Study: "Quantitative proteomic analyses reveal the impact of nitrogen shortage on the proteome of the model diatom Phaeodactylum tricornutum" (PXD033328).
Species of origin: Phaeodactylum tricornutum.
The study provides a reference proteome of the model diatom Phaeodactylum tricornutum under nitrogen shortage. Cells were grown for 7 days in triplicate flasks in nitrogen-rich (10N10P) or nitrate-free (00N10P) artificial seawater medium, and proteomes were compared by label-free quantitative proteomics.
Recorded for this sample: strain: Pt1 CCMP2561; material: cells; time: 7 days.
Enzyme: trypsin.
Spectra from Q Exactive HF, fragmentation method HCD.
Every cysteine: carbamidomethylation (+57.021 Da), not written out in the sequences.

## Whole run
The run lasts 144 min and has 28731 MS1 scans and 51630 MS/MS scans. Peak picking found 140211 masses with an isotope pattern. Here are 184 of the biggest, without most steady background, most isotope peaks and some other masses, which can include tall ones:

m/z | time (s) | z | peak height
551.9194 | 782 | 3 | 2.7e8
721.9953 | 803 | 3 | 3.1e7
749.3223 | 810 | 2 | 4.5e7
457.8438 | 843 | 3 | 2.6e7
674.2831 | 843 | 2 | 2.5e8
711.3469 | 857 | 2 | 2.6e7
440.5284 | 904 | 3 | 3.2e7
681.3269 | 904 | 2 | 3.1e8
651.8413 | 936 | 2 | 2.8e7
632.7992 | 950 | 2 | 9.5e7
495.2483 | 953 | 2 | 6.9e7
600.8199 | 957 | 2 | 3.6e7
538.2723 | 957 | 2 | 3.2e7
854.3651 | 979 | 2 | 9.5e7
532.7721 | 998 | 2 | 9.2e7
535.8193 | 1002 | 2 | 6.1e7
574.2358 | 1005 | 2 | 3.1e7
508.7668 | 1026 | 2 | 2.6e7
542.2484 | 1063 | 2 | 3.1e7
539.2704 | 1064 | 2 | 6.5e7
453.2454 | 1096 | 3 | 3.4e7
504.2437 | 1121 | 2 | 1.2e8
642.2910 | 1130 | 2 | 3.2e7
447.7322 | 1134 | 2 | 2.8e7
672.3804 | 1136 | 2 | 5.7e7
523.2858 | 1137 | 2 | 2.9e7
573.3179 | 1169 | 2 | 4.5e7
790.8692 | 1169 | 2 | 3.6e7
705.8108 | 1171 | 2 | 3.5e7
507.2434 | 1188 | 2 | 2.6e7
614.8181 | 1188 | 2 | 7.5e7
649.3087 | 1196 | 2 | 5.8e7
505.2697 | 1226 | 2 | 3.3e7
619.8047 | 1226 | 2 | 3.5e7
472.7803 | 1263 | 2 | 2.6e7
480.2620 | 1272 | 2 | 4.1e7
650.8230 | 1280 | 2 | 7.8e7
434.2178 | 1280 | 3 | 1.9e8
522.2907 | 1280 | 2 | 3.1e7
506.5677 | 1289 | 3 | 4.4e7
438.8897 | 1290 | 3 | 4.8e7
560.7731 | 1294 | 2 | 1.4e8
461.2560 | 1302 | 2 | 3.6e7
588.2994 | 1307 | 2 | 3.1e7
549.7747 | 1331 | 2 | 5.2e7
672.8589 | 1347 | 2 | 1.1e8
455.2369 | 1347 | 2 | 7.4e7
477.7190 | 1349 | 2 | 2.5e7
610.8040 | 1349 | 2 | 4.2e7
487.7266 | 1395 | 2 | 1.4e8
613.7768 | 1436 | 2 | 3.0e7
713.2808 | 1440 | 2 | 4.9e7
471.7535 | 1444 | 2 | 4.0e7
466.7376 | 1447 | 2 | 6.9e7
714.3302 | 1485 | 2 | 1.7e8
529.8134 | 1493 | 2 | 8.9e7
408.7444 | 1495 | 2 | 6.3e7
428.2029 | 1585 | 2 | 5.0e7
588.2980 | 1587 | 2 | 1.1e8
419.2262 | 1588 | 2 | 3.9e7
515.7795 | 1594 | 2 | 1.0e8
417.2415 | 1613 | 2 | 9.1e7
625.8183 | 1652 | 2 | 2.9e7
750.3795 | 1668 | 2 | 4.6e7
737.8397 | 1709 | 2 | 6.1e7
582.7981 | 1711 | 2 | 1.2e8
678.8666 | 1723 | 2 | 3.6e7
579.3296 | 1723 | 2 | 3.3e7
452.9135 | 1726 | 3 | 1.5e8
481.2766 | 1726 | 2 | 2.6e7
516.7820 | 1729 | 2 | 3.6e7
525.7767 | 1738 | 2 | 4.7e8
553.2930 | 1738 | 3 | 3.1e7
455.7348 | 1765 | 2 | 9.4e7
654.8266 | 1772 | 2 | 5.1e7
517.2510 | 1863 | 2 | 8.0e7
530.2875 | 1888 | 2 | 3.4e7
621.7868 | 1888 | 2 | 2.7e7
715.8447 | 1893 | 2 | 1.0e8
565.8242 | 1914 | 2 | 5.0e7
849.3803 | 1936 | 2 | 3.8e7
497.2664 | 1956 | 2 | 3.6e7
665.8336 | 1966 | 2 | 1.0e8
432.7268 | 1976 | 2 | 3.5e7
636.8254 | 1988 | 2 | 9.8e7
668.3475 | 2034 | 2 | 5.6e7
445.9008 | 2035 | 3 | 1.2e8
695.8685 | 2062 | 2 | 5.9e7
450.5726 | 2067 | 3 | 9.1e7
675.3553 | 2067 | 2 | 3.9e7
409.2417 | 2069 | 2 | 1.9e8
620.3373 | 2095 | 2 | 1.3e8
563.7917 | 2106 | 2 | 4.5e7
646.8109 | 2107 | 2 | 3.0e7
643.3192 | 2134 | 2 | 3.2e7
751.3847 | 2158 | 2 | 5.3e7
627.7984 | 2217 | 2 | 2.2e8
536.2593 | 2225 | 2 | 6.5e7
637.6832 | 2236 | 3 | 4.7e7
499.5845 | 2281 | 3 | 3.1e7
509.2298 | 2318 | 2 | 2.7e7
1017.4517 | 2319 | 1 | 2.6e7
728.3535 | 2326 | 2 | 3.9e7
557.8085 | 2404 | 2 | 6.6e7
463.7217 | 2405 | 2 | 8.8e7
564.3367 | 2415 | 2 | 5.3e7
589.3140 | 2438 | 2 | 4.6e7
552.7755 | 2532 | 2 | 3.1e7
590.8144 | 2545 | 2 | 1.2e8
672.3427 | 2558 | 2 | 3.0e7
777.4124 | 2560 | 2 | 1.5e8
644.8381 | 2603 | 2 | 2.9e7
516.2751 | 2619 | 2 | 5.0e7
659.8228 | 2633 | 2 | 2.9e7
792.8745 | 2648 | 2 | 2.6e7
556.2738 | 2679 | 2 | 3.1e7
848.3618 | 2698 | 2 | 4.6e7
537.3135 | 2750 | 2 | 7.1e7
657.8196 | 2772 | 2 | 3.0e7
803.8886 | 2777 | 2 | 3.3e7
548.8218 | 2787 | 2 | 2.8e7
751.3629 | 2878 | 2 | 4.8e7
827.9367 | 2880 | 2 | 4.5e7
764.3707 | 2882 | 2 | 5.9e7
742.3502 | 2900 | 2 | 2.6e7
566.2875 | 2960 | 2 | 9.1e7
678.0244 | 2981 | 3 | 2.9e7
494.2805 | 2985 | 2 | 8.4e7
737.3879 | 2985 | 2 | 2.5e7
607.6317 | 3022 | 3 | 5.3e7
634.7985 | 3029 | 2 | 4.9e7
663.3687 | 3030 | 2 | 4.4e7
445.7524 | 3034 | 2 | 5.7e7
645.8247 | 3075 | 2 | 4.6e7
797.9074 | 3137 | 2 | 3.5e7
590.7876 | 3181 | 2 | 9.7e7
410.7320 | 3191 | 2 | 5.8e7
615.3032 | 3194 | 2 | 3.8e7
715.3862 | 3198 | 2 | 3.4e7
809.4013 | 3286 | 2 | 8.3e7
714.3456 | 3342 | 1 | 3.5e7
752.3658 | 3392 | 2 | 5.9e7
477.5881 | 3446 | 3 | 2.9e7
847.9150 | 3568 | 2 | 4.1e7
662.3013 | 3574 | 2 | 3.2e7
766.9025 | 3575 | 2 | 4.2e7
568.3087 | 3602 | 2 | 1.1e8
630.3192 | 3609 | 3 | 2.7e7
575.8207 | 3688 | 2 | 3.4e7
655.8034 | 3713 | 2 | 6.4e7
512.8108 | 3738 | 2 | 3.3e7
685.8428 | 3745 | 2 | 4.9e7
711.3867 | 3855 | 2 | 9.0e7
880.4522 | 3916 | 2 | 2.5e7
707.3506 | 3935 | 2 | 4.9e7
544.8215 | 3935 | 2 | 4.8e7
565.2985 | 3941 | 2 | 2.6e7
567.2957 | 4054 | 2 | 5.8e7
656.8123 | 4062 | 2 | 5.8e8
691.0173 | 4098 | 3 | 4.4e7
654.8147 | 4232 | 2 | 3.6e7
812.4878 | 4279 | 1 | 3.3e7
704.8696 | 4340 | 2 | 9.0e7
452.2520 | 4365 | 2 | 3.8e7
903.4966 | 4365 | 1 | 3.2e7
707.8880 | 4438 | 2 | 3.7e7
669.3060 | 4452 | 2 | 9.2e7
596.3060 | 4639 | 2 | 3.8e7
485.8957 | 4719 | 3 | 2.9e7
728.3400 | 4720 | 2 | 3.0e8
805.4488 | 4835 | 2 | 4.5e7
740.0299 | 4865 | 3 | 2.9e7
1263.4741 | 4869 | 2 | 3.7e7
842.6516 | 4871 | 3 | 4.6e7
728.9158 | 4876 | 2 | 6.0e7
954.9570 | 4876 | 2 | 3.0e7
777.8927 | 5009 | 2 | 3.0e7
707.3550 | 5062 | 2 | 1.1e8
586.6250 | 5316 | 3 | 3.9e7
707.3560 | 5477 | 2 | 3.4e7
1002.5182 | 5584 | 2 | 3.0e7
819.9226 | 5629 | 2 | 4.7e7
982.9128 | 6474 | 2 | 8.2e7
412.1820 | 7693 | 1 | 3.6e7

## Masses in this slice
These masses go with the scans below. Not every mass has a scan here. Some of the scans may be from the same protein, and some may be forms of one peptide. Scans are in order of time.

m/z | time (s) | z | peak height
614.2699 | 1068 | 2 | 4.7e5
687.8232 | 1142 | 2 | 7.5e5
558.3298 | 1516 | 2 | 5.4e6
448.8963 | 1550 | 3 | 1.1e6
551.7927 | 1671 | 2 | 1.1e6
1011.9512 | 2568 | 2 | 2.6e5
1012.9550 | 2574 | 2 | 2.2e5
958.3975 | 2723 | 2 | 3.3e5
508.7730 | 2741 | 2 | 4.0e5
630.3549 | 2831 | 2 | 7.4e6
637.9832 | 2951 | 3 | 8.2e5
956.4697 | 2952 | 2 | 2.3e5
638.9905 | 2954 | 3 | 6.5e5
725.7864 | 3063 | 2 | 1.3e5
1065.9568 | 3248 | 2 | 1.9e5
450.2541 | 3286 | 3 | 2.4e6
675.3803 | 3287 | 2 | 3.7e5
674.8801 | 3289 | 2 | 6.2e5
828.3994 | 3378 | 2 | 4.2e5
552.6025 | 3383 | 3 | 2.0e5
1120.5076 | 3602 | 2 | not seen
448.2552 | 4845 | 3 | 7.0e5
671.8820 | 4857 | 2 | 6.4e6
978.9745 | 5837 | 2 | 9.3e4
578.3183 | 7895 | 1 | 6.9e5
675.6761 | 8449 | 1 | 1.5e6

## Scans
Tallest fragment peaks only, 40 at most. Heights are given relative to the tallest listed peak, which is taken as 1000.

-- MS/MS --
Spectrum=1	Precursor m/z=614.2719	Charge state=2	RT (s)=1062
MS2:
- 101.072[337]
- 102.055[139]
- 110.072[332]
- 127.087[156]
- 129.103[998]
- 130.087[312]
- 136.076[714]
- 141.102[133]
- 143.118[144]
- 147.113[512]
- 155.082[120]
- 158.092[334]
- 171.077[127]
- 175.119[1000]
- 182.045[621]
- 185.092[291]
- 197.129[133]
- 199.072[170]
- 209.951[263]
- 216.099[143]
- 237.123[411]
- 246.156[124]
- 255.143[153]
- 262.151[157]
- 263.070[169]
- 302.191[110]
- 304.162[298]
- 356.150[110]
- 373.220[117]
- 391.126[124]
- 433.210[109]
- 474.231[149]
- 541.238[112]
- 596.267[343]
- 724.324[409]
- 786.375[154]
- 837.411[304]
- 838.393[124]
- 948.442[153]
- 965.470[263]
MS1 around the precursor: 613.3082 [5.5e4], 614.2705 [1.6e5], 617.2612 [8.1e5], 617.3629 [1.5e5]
Peptide: DM[+15.9949]QLQYEER - 0.99
Protein: Uncharacterized protein (PHATRDRAFT_42958, B7FQ54)
Labelled peaks: 175.119 -> y1 | 136.076 -> immonium Y | 724.324 -> y5 | 596.267 -> y4 | 101.072 -> immonium Q | 158.092 -> y1-NH3 | 837.411 -> y6 | 304.162 -> y2 | 965.470 -> y7 | 199.072 -> b2-CH4SO | 263.070 -> b2 | 948.442 -> y7-NH3 | 474.231 -> y7-H2O++ | 102.055 -> immonium E | 391.126 -> b3

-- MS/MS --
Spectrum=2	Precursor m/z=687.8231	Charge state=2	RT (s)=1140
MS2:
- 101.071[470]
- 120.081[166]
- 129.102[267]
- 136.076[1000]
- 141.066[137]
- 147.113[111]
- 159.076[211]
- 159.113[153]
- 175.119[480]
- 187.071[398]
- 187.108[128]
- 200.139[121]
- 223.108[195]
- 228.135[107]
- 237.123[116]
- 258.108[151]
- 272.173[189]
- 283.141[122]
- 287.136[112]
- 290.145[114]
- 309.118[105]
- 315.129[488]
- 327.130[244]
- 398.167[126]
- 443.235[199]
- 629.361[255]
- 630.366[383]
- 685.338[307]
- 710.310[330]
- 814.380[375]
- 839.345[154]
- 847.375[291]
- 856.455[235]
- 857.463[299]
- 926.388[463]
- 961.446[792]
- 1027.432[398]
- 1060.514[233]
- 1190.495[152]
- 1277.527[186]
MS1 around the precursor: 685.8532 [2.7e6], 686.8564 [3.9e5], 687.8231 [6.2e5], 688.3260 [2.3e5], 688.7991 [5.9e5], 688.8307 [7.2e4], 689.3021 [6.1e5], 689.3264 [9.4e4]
Peptide: GEQVFENQGGGPR - 0.99
Protein: J domain-containing protein (PTTT1_LOCUS52763, A0A8J9SIL8)
Labelled peaks: 961.446 -> y9 | 315.129 -> b3 | 175.119 -> y1 | 101.071 -> immonium Q | 187.071 -> b2 | 814.380 -> y8 | 685.338 -> y7 | 1060.514 -> y10 | 159.076 -> a2 | 443.235 -> y5 | 272.173 -> y2 | 120.081 -> immonium F | 287.136 -> a3

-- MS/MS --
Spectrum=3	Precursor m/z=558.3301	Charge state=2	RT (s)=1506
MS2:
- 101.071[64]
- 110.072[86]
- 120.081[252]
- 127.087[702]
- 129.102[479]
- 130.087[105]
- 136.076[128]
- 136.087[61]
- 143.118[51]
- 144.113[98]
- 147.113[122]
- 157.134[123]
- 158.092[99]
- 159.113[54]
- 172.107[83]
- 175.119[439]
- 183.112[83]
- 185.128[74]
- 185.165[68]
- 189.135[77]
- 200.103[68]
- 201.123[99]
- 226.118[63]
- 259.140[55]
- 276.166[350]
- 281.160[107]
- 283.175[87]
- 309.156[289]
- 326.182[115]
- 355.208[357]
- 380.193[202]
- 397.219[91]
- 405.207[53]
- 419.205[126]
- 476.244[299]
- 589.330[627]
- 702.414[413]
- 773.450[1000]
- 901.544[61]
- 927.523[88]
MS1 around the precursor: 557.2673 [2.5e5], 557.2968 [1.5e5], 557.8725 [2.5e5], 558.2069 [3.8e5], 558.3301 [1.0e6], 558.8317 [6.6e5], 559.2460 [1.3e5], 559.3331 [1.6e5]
Peptide: KERLITPMK - 0.55
Protein: DNA-directed RNA polymerase subunit (PTTT1_LOCUS24919, A0A8J9X4B8), if the peptide is right
Labelled peaks: 589.330 -> y5 | 129.102 -> y1-H2O | 702.414 -> y6 | 476.244 -> y4 | 147.113 -> y1 | 130.087 -> y1-NH3 | 397.219 -> b3-NH3

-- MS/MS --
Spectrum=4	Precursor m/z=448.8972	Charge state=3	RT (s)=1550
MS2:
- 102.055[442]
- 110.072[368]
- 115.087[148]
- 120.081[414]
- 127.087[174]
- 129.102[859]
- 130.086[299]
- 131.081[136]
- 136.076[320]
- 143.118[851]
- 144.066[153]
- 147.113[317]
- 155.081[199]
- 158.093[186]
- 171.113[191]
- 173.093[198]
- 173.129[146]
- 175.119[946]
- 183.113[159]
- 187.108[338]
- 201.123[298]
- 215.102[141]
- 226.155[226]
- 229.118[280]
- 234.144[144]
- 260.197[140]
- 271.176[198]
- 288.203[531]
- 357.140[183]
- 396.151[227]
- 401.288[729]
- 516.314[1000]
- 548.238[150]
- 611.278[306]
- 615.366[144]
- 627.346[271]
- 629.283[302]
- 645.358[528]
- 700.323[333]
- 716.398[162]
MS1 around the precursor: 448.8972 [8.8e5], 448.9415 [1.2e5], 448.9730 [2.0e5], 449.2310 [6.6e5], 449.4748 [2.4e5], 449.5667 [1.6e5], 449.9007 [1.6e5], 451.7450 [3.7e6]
Peptide: KPGSN[+0.9840]GSAEDLLR - 0.90
Protein: Fructose-1,6-bisphosphatase, cytosolic (FBP, B7GAR0)
Labelled peaks: 516.314 -> y4 | 175.119 -> y1 | 401.288 -> y3 | 288.203 -> y2 | 645.358 -> y5 | 102.055 -> immonium E | 700.323 -> b8 | 611.278 -> b7-H2O | 629.283 -> b7 | 201.123 -> DL-CO internal | 229.118 -> DL internal | 627.346 -> y5-H2O | 226.155 -> b2 | 155.081 -> PG internal | 271.176 -> y2-NH3 | 158.093 -> y1-NH3 | 357.140 -> PGSN[+0.9840] internal | 127.087 -> PG-CO internal | 716.398 -> y6

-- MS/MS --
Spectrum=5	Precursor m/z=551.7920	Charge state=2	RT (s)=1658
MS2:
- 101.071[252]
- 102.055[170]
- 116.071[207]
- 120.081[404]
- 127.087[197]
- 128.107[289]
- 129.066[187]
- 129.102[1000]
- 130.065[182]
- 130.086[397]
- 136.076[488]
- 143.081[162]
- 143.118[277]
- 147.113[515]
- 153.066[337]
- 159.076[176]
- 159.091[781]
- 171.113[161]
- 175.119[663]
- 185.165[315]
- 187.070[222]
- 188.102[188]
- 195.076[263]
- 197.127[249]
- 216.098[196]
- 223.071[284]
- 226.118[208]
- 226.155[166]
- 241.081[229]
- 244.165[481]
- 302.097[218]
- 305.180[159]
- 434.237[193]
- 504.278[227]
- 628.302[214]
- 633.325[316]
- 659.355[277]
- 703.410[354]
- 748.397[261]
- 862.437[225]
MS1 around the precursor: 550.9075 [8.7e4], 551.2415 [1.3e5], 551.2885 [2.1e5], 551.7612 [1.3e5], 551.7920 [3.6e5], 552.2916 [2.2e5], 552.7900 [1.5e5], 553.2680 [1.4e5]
Peptide: KEVEELEAR - 0.35; alternatively NTLNPQWTK via the M+1 peak - 0.15
Another sequence also explains some of the peaks.
Protein: Uncharacterized protein (PTTT1_LOCUS48602, A0A8J9X6R3), if the peptide is right
Labelled peaks (first sequence): 175.119 -> y1 | 102.055 -> immonium E

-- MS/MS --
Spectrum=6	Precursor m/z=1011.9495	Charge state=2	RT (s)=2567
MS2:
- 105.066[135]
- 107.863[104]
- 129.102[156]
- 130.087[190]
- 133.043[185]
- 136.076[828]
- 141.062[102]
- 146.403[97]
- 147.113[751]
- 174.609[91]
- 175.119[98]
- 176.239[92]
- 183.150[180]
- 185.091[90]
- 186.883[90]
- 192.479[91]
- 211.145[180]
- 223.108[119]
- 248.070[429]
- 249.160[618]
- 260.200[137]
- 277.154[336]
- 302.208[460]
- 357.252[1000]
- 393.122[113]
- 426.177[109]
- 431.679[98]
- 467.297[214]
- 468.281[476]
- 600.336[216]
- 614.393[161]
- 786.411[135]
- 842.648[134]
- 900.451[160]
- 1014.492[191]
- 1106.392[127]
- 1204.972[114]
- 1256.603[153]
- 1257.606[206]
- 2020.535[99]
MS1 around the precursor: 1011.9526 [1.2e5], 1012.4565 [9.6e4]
Peptide: IYSCNEGNANNWDQPIK - 0.99
Protein: Fructose-1,6-bisphosphatase, cytosolic (FBP, B7GAR0)
Labelled peaks: 357.252 -> y3 | 136.076 -> immonium Y | 147.113 -> y1 | 249.160 -> a2 | 468.281 -> y4-NH3 | 248.070 -> SC internal | 277.154 -> b2 | 600.336 -> y5 | 467.297 -> y4-H2O | 1257.606 -> y11 M+1 | 1014.492 -> y8 | 130.087 -> y1-NH3 | 133.043 -> immonium C(cam) | 211.145 -> PI internal | 183.150 -> PI-CO internal | 900.451 -> y7 | 129.102 -> y1-H2O | 1256.603 -> y11 | 260.200 -> y2 | 786.411 -> y6

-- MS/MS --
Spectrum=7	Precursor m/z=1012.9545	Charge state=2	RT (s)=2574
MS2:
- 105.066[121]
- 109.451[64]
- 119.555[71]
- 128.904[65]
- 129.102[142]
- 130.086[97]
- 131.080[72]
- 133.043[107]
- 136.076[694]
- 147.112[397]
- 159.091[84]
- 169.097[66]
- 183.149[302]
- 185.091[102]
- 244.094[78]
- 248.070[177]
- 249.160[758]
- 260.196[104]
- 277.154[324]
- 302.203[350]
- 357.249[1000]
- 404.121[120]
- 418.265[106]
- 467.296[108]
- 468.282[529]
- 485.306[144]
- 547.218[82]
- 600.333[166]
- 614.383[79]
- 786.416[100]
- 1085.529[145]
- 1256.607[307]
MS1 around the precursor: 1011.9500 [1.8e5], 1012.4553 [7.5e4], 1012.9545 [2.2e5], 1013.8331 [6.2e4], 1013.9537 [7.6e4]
Peptide: IYSCNEGNANNWDQPIK via the M+2 peak - 0.98
Protein: Fructose-1,6-bisphosphatase, cytosolic (FBP, B7GAR0)
Labelled peaks: 357.249 -> y3 | 249.160 -> a2 | 136.076 -> immonium Y | 468.282 -> y4-NH3 | 147.112 -> y1 | 277.154 -> b2 | 1256.607 -> y11 | 248.070 -> SC internal | 600.333 -> y5 | 1085.529 -> y9 | 485.306 -> y4 | 129.102 -> y1-H2O | 404.121 -> CNE internal | 467.296 -> y4-H2O | 133.043 -> immonium C(cam) | 260.196 -> y2 | 786.416 -> y6 | 130.086 -> y1-NH3 | 159.091 -> immonium W | 244.094 -> NE internal

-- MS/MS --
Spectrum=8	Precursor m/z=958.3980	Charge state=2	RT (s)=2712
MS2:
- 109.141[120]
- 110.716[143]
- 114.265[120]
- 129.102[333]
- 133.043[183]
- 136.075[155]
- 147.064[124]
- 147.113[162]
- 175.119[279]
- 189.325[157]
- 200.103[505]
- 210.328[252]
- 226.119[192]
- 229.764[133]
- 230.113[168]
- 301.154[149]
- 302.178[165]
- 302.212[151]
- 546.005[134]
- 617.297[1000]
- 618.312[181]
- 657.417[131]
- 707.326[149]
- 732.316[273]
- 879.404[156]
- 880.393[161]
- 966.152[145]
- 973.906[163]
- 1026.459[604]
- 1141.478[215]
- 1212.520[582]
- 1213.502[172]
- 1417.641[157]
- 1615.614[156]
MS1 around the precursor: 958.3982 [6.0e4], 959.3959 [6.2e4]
Peptide: AQTGACDADFFDAQNER - 0.99
Protein: 6-phosphofructo-2-kinase domain-containing protein (PHATRDRAFT_8706, B7FQZ7)
Labelled peaks: 617.297 -> y5 | 1026.459 -> y8 | 1212.520 -> y10 | 200.103 -> b2 | 175.119 -> y1 | 732.316 -> y6 | 1141.478 -> y9 | 133.043 -> immonium C(cam) | 230.113 -> QT internal | 1615.614 -> y14 | 879.404 -> y7 | 301.154 -> b3

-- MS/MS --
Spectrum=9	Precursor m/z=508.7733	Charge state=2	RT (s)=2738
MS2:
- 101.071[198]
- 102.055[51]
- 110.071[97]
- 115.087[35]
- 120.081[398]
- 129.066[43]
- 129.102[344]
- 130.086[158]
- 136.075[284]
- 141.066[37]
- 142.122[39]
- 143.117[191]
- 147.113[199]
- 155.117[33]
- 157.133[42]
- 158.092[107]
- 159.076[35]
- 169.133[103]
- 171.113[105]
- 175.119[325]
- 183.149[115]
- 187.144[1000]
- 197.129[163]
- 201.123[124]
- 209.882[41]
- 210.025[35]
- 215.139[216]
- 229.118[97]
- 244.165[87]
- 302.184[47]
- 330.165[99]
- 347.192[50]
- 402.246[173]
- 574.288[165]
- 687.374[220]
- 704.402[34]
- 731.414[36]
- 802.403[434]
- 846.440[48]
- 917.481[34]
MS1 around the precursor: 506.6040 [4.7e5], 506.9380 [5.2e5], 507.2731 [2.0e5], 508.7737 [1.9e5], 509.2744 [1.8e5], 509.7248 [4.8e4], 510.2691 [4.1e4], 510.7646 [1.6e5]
Peptide: TIDLGDLNR - 0.99
Protein: Uncharacterized protein (PTTT1_LOCUS54318, A0A8J9TFS3)
Labelled peaks: 187.144 -> a2 | 802.403 -> y7 | 175.119 -> y1 | 687.374 -> y6 | 215.139 -> b2 | 143.117 -> LG-CO internal | 402.246 -> y3 | 574.288 -> y5 | 197.129 -> b2-H2O | 201.123 -> ID-CO internal | 158.092 -> y1-NH3 | 171.113 -> LG internal | 330.165 -> b3 | 229.118 -> ID internal

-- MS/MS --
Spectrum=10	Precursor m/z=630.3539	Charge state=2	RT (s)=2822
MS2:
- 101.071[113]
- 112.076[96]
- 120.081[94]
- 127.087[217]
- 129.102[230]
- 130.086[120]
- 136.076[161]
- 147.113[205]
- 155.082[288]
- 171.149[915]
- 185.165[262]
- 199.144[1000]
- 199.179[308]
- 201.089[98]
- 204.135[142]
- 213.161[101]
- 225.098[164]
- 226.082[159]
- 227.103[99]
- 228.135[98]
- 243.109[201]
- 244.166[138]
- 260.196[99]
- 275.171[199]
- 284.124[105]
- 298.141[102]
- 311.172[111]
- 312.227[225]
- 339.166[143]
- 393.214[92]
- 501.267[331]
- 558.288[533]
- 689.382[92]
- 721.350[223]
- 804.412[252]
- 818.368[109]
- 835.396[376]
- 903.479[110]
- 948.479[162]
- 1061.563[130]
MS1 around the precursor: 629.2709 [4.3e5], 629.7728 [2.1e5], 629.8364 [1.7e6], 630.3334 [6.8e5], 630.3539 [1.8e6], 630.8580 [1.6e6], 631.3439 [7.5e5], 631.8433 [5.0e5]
Peptide: VVLINYGPEAGK - 0.99
Protein: Large ribosomal subunit protein eL14 domain-containing protein (PTTT1_LOCUS45614, A0A8J9SEM6)
Labelled peaks: 199.144 -> b2 | 171.149 -> a2 | 558.288 -> y6 | 835.396 -> y8 | 501.267 -> y5 | 155.082 -> GP internal | 185.165 -> VL-CO internal | 129.102 -> y1-H2O | 312.227 -> b3 | 721.350 -> y7 | 127.087 -> GP-CO internal | 147.113 -> y1 | 275.171 -> y3 | 948.479 -> y9 | 136.076 -> immonium Y | 204.135 -> y2 | 1061.563 -> y10 | 130.086 -> y1-NH3 | 818.368 -> y8-NH3 | 284.124 -> GPE internal | 298.141 -> PEA internal | 213.161 -> VL internal | 227.103 -> PE internal | 201.089 -> EA internal | 228.135 -> IN internal

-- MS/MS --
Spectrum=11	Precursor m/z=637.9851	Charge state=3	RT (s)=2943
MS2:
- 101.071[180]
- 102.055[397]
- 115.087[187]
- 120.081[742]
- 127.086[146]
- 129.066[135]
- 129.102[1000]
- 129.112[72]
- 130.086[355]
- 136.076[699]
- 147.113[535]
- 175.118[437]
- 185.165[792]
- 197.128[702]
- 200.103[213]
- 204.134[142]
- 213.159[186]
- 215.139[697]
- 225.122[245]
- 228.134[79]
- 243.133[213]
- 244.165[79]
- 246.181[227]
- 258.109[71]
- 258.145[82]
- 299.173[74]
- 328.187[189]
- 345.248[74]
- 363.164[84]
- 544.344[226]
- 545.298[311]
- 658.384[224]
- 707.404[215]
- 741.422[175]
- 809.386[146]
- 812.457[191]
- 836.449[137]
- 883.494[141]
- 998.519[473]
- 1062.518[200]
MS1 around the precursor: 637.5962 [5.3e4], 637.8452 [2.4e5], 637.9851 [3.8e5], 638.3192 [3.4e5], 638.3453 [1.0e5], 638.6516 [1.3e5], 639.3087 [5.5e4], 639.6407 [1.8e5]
Peptide: ELEFKEDGQEYAQVVK - 0.90
Protein: Eukaryotic translation initiation factor 4C (PHATRDRAFT_8976, B7FP79)
Labelled peaks: 129.102 -> y1-H2O | 120.081 -> immonium F | 136.076 -> immonium Y | 215.139 -> a2 | 147.113 -> y1 | 102.055 -> a1 | 130.086 -> y1-NH3 | 225.122 -> b2-H2O | 246.181 -> y2 | 544.344 -> y5 | 707.404 -> y6 | 200.103 -> AQ internal | 243.133 -> b2 | 101.071 -> immonium Q | 836.449 -> y7 | 363.164 -> YAQ internal | 258.145 -> KE internal | 228.134 -> QV internal | 299.173 -> AQV internal | 345.248 -> y3 | 258.109 -> QE internal

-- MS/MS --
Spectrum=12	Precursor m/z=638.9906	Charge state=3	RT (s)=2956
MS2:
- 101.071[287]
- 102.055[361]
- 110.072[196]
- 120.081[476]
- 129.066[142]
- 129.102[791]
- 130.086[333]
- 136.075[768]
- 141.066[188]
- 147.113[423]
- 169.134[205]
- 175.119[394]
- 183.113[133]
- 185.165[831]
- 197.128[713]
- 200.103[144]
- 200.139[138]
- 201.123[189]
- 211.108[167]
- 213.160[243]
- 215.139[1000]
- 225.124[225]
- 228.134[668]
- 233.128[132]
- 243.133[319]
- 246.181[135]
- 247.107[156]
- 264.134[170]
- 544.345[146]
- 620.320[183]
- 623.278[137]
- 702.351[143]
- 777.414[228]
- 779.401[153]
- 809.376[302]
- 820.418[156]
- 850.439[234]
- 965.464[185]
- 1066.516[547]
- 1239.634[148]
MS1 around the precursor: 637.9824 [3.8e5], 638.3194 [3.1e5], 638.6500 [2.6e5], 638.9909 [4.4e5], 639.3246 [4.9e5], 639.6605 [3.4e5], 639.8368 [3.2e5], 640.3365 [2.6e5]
Peptide: ELEFKEDGQEYAQVVK via the M+3 peak - 0.80
Protein: Eukaryotic translation initiation factor 4C (PHATRDRAFT_8976, B7FP79), if the peptide is right
Labelled peaks: 215.139 -> a2 | 129.102 -> y1-H2O | 136.075 -> immonium Y | 120.081 -> immonium F | 147.113 -> y1 | 102.055 -> a1 | 130.086 -> y1-NH3 | 243.133 -> b2 | 101.071 -> immonium Q | 225.124 -> b2-H2O | 544.345 -> y5 | 246.181 -> y2

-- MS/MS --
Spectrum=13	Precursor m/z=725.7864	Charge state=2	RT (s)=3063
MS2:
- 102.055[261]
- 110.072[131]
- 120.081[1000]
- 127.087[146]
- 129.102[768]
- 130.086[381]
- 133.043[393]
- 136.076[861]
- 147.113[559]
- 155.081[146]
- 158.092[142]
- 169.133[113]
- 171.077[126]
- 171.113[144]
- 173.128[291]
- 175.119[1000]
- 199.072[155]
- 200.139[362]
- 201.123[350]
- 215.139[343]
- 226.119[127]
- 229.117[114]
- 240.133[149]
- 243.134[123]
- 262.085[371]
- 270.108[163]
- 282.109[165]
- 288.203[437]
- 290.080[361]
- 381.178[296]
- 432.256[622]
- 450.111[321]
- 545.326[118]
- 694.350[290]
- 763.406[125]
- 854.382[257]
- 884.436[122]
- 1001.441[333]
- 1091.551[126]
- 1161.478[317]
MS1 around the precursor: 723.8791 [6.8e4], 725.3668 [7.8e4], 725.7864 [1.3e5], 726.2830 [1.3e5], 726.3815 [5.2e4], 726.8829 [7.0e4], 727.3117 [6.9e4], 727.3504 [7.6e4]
Peptide: CECFCFDGVTR - 0.90
Protein: Eukaryotic translation initiation factor 4C (PHATRDRAFT_8976, B7FP79)
Labelled peaks: 120.081 -> immonium F | 175.119 -> y1 | 432.256 -> y4 | 133.043 -> a1 | 262.085 -> a2 | 290.080 -> b2 | 201.123 -> VT internal | 1001.441 -> y8 | 450.111 -> b3 | 1161.478 -> y9 | 173.128 -> VT-CO internal | 694.350 -> y6 | 102.055 -> immonium E | 854.382 -> y7 | 158.092 -> y1-NH3

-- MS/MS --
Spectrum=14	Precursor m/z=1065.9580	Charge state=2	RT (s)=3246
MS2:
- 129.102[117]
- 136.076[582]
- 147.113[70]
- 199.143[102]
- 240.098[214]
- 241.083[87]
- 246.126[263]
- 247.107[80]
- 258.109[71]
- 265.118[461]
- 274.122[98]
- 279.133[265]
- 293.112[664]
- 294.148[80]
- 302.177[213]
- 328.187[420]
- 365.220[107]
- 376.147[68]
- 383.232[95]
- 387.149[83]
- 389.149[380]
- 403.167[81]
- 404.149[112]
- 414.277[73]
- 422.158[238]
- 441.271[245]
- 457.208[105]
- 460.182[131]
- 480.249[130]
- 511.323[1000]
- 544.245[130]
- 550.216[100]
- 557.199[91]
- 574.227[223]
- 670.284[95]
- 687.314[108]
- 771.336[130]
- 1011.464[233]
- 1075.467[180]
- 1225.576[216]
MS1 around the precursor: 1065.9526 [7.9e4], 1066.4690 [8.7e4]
Peptide: YEEQYETITDDSLSYM[+15.9949]K - 0.99
Protein: 6-phosphofructo-2-kinase domain-containing protein (PHATRDRAFT_8706, B7FQZ7)
Labelled peaks: 293.112 -> b2 | 136.076 -> immonium Y | 265.118 -> a2 | 422.158 -> b3 | 1011.464 -> y9-CH4SO | 1075.467 -> y9 | 480.249 -> y4-CH4SO | 544.245 -> y4 | 129.102 -> y1-H2O | 404.149 -> b3-H2O | 457.208 -> y3 | 550.216 -> b4 | 387.149 -> EEQ internal | 294.148 -> y2 | 147.113 -> y1

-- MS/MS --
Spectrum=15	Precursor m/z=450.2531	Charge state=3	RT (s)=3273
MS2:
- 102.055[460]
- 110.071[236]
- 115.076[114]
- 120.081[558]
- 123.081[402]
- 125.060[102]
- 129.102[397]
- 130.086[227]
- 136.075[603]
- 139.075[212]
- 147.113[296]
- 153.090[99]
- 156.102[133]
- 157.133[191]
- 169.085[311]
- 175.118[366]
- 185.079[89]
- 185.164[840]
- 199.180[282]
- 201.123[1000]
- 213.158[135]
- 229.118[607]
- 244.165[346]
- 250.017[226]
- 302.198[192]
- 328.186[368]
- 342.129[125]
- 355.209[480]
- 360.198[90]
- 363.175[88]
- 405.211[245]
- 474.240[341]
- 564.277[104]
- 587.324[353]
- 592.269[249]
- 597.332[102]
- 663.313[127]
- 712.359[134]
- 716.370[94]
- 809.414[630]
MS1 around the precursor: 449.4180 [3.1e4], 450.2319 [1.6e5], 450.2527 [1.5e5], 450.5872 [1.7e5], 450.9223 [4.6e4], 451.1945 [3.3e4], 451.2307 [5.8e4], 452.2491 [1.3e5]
Peptide: VLDLVPDEIHAK - 0.99
Protein: Fructose-1,6-bisphosphatase, cytosolic (FBP, B7GAR0)
Labelled peaks: 201.123 -> y2-NH3 | 185.164 -> a2 | 809.414 -> y7 | 355.209 -> y3 | 102.055 -> immonium E | 129.102 -> y1-H2O | 328.186 -> b3 | 147.113 -> y1 | 592.269 -> PDEIH internal | 405.211 -> y7++ | 110.071 -> immonium H | 130.086 -> y1-NH3 | 213.158 -> b2 | 712.359 -> y6 | 663.313 -> PDEIHA internal | 342.129 -> PDE internal | 597.332 -> y5

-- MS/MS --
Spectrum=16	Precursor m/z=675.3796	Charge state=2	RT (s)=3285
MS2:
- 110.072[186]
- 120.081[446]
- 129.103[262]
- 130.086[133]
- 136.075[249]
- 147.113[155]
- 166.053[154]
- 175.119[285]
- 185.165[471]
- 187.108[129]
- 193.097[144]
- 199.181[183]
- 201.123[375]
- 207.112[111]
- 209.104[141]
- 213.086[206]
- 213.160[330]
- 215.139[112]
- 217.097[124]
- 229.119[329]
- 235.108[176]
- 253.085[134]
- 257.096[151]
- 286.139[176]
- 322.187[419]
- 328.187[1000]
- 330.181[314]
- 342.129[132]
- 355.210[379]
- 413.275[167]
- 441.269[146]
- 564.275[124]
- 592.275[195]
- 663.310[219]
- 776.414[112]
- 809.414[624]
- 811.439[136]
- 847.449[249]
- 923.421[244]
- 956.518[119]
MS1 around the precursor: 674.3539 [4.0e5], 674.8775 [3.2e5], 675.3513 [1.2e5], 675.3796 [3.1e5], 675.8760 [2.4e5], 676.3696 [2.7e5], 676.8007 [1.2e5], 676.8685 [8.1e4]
Peptide: VLDLVPDEIHAK via the M+1 peak - 0.99
Protein: Fructose-1,6-bisphosphatase, cytosolic (FBP, B7GAR0)
Labelled peaks: 328.187 -> b3 | 809.414 -> y7 | 185.165 -> a2 | 322.187 -> IHA internal | 355.210 -> y3 | 201.123 -> y2-NH3 | 213.160 -> b2 | 129.103 -> y1-H2O | 663.310 -> PDEIHA internal | 592.275 -> PDEIH internal | 110.072 -> immonium H | 413.275 -> a4 | 147.113 -> y1 | 441.269 -> b4 | 130.086 -> y1-NH3 | 342.129 -> PDE internal

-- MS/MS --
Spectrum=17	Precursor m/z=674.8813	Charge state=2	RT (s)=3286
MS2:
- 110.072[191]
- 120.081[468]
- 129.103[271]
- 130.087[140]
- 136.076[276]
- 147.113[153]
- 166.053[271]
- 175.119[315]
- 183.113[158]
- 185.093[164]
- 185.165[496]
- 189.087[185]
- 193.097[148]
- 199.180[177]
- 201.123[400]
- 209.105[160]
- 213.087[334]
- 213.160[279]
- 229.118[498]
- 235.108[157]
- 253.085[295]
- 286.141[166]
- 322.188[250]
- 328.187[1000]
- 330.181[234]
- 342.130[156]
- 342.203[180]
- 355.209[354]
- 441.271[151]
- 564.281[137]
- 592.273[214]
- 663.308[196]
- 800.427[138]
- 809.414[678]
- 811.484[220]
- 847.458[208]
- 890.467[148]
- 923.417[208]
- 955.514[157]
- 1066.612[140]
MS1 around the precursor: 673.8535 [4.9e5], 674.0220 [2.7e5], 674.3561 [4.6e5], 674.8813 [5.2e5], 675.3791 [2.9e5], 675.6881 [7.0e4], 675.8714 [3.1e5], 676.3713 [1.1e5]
The same neutral mass as scan 15, at another charge and at about the same time. Shared peaks include scan 15's b2, b3, y1, y3 and y7.
Peptide: VLDLVPDEIHAK - 0.90
Protein: Fructose-1,6-bisphosphatase, cytosolic (FBP, B7GAR0)
Labelled peaks: 328.187 -> b3 | 809.414 -> y7 | 185.165 -> a2 | 201.123 -> y2-NH3 | 355.209 -> y3 | 213.160 -> b2 | 129.103 -> y1-H2O | 322.188 -> IHA internal | 592.273 -> PDEIH internal | 663.308 -> PDEIHA internal | 110.072 -> immonium H | 342.203 -> LDL internal | 342.130 -> PDE internal | 147.113 -> y1 | 441.271 -> b4 | 890.467 -> y8-H2O | 130.087 -> y1-NH3

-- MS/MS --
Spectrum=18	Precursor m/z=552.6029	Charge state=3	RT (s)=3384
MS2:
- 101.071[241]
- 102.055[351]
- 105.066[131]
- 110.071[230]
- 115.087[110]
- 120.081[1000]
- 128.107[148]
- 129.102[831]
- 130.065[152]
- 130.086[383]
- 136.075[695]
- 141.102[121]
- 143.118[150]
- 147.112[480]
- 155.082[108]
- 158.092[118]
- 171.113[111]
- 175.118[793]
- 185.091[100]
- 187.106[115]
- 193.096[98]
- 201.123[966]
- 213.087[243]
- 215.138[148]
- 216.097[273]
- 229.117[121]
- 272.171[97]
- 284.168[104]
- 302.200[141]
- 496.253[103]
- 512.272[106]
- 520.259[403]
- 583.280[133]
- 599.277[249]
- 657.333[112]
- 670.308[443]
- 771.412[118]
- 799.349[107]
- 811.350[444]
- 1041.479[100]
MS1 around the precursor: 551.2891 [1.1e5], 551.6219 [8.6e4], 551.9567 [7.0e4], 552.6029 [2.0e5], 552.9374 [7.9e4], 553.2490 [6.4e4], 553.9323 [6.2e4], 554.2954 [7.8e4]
Peptide: DISQAVELESSASYR via the M+1 peak - 0.99
Protein: J domain-containing protein (PTTT1_LOCUS52763, A0A8J9SIL8)
Labelled peaks: 201.123 -> a2 | 175.118 -> y1 | 136.075 -> immonium Y | 670.308 -> y6 | 102.055 -> immonium E | 101.071 -> immonium Q | 583.280 -> y5 | 229.117 -> b2 | 158.092 -> y1-NH3 | 799.349 -> y7 | 496.253 -> y4 | 1041.479 -> y9

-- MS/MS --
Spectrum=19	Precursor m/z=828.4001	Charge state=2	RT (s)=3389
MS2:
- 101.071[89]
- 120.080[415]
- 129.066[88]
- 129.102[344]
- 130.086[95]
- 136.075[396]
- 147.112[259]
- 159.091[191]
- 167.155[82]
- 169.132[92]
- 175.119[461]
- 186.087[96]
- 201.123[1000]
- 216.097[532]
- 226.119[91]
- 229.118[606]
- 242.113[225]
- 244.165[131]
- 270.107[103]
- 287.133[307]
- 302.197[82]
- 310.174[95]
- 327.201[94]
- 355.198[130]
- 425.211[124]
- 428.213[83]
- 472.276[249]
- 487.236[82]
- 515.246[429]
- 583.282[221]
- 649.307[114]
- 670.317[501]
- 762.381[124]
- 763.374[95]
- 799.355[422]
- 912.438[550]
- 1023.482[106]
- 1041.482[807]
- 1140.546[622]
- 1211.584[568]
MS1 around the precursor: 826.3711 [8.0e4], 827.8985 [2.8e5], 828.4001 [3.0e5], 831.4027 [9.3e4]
Peptide: DISQAVELESSASYR via the M+1 peak - 0.99
Protein: J domain-containing protein (PTTT1_LOCUS52763, A0A8J9SIL8)
Labelled peaks: 201.123 -> a2 | 1041.482 -> y9 | 1140.546 -> y10 | 229.118 -> b2 | 1211.584 -> y11 | 912.438 -> y8 | 216.097 -> SQ internal | 670.317 -> y6 | 175.119 -> y1 | 515.246 -> b5 | 799.355 -> y7 | 136.075 -> immonium Y | 287.133 -> SQA internal | 583.282 -> y5 | 425.211 -> y3 | 1023.482 -> y9-H2O | 101.071 -> immonium Q | 428.213 -> QAVE internal

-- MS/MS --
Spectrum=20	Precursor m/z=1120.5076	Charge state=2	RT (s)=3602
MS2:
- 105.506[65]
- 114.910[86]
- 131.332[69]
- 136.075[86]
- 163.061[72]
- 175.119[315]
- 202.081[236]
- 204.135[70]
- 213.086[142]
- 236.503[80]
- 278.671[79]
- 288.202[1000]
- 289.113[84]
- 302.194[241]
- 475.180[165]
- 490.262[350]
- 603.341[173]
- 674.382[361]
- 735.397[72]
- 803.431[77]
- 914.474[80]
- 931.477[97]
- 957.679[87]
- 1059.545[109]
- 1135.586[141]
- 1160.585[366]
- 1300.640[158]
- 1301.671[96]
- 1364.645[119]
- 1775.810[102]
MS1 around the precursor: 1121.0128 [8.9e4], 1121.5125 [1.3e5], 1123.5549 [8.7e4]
Peptide: ISNSPDFDGM[+15.9949]TQQEALSDLR - 0.99
Protein: 6-phosphofructo-2-kinase domain-containing protein (PHATRDRAFT_8706, B7FQZ7)
Labelled peaks: 288.202 -> y2 | 1160.585 -> y10 | 674.382 -> y6 | 490.262 -> y4 | 175.119 -> y1 | 202.081 -> SN internal | 603.341 -> y5 | 475.180 -> PDFD internal | 1300.640 -> y12-CH4SO | 213.086 -> PD internal | 1364.645 -> y12 | 1059.545 -> y9 | 931.477 -> y8 | 289.113 -> SNS internal | 914.474 -> y8-NH3 | 803.431 -> y7

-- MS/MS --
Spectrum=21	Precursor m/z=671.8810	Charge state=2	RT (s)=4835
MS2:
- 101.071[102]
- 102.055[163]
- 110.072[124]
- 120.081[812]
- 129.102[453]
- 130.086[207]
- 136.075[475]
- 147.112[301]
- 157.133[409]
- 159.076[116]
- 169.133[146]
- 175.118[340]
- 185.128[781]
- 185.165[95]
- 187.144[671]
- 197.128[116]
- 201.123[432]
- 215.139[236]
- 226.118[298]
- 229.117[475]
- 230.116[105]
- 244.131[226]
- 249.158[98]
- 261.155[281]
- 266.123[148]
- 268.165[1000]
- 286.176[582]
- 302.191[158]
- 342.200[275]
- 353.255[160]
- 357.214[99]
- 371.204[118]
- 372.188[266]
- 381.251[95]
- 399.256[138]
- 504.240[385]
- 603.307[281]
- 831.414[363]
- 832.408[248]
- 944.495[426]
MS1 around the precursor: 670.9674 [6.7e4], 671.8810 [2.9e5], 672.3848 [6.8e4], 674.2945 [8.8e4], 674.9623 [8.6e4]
Peptide: LATIIDIVDQNK - 0.99
Protein: Large ribosomal subunit protein eL14 domain-containing protein (PTTT1_LOCUS45614, A0A8J9SEM6)
Labelled peaks: 268.165 -> b3-H2O | 185.128 -> b2 | 187.144 -> TI-CO internal | 286.176 -> b3 | 229.117 -> ID internal | 129.102 -> y1-H2O | 201.123 -> ID-CO internal | 944.495 -> y8 | 157.133 -> a2 | 504.240 -> y4 | 831.414 -> y7 | 147.112 -> y1 | 261.155 -> y2 | 603.307 -> y5 | 342.200 -> IID internal | 372.188 -> y3-NH3 | 215.139 -> TI internal | 244.131 -> y2-NH3 | 130.086 -> y1-NH3 | 399.256 -> b4 | 371.204 -> y3-H2O | 197.128 -> TI-H2O internal | 101.071 -> immonium Q | 381.251 -> b4-H2O

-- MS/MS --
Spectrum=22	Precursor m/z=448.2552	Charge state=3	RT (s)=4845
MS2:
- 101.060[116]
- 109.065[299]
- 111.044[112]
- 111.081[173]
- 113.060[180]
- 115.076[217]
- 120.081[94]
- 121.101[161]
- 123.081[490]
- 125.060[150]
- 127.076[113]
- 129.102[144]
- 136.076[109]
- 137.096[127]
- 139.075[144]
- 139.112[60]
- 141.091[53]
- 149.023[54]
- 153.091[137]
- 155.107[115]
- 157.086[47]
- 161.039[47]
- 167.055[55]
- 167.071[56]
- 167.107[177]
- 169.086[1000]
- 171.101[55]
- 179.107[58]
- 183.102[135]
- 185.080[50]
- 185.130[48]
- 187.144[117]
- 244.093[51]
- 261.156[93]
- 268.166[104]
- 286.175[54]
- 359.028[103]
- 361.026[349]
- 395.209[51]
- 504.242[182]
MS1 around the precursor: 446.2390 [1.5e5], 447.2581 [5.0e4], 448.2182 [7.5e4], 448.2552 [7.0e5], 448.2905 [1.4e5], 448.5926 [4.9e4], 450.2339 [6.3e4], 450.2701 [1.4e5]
The same neutral mass as scan 21, at another charge and at about the same time. Recurring here: that scan's b2, b3, y2 and y4.
Peptide: LATIIDIVDQNK - 0.90
Protein: Large ribosomal subunit protein eL14 domain-containing protein (PTTT1_LOCUS45614, A0A8J9SEM6)
Labelled peaks: 504.242 -> y4 | 129.102 -> y1-H2O | 268.166 -> b3-H2O | 261.156 -> y2 | 286.175 -> b3 | 185.130 -> b2

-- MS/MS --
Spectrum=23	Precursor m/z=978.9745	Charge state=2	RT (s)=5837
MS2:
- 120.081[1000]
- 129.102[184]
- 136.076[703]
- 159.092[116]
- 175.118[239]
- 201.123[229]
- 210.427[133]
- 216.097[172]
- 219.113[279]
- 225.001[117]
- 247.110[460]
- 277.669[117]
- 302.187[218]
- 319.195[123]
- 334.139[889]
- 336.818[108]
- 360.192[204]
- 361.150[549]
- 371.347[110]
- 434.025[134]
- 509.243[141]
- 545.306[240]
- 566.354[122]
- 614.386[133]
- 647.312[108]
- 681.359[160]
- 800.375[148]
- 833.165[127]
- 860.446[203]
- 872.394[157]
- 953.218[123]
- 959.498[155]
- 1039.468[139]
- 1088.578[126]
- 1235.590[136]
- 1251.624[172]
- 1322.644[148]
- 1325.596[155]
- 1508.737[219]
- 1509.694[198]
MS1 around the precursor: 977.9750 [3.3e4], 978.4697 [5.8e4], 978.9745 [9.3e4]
Peptide: FADIGEAYEVLSDQELR via the M+2 peak - 0.99
Protein: J domain-containing protein (PTTT1_LOCUS52763, A0A8J9SIL8)
Labelled peaks: 120.081 -> immonium F | 334.139 -> b3 | 136.076 -> immonium Y | 219.113 -> b2 | 545.306 -> y4 | 175.118 -> y1 | 201.123 -> LS internal | 1508.737 -> y13 | 860.446 -> y7 | 1251.624 -> y10 | 959.498 -> y8 | 1322.644 -> y11 | 1088.578 -> y9

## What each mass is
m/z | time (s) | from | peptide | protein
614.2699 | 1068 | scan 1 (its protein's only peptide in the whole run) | DM[+15.9949]QLQYEER | Uncharacterized protein (B7FQ54) (rests on one peptide)
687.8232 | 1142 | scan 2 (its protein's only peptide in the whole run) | GEQVFENQGGGPR | J domain-containing protein (A0A8J9SIL8) (rests on one peptide)
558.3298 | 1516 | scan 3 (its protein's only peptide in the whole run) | KERLITPMK (uncertain) | DNA-directed RNA polymerase subunit (A0A8J9X4B8), if the peptide is right (rests on one peptide)
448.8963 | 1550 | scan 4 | KPGSN[+0.9840]GSAEDLLR | FBP
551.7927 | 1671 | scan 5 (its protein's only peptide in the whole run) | KEVEELEAR (only a guess) | Uncharacterized protein (A0A8J9X6R3), if the peptide is right (rests on one peptide)
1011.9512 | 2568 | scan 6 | IYSCNEGNANNWDQPIK | FBP
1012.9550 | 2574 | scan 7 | IYSCNEGNANNWDQPIK via the M+2 peak | FBP
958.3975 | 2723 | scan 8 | AQTGACDADFFDAQNER | 6-phosphofructo-2-kinase domain-containing protein (B7FQZ7)
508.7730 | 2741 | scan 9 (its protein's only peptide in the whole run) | TIDLGDLNR | Uncharacterized protein (A0A8J9TFS3) (rests on one peptide)
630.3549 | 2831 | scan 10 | VVLINYGPEAGK | Large ribosomal subunit protein eL14 domain-containing protein (A0A8J9SEM6)
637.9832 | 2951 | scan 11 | ELEFKEDGQEYAQVVK | Eukaryotic translation initiation factor 4C (B7FP79)
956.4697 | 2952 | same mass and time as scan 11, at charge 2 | ELEFKEDGQEYAQVVK | Eukaryotic translation initiation factor 4C (B7FP79)
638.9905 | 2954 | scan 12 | ELEFKEDGQEYAQVVK via the M+3 peak (uncertain) | Eukaryotic translation initiation factor 4C (B7FP79), if the peptide is right
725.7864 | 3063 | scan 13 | CECFCFDGVTR | Eukaryotic translation initiation factor 4C (B7FP79)
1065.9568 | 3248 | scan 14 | YEEQYETITDDSLSYM[+15.9949]K | 6-phosphofructo-2-kinase domain-containing protein (B7FQZ7)
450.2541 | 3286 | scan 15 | VLDLVPDEIHAK | FBP
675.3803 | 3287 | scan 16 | VLDLVPDEIHAK via the M+1 peak | FBP
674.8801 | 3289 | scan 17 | VLDLVPDEIHAK | FBP
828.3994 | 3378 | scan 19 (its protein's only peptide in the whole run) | DISQAVELESSASYR via the M+1 peak | J domain-containing protein (A0A8J9SIL8) (rests on one peptide)
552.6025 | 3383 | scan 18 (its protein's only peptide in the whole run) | DISQAVELESSASYR via the M+1 peak | J domain-containing protein (A0A8J9SIL8) (rests on one peptide)
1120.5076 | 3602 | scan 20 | ISNSPDFDGM[+15.9949]TQQEALSDLR | 6-phosphofructo-2-kinase domain-containing protein (B7FQZ7)
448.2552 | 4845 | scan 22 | LATIIDIVDQNK | Large ribosomal subunit protein eL14 domain-containing protein (A0A8J9SEM6)
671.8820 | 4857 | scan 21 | LATIIDIVDQNK | Large ribosomal subunit protein eL14 domain-containing protein (A0A8J9SEM6)
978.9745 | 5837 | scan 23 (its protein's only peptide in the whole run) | FADIGEAYEVLSDQELR via the M+2 peak | J domain-containing protein (A0A8J9SIL8) (rests on one peptide)
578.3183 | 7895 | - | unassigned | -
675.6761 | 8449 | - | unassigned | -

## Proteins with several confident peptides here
- Scans 2, 18, 19 and 23: 3 peptides of J domain-containing protein (PTTT1_LOCUS52763, A0A8J9SIL8). These scans cover residues 98-112, 438-454 and 460-472 of its 500 residues.
- Scans 4, 6, 7, 15, 16 and 17: 3 peptides of Fructose-1,6-bisphosphatase, cytosolic (FBP, B7GAR0). These scans cover residues 137-149, 206-222 and 302-313 of its 341 residues.
- Scans 8, 14 and 20: 3 peptides of 6-phosphofructo-2-kinase domain-containing protein (PHATRDRAFT_8706, B7FQZ7). These scans cover residues 55-71, 151-170 and 176-192 of its 398 residues.
- Scans 10, 21 and 22: 2 peptides of Large ribosomal subunit protein eL14 domain-containing protein (PTTT1_LOCUS45614, A0A8J9SEM6). These scans cover residues 12-35 of its 133 residues.
- Scans 11 and 13: 2 peptides of Eukaryotic translation initiation factor 4C (PHATRDRAFT_8976, B7FP79). These scans cover residues 20-35 and 42-52 of its 135 residues. Scan 12 may belong here too.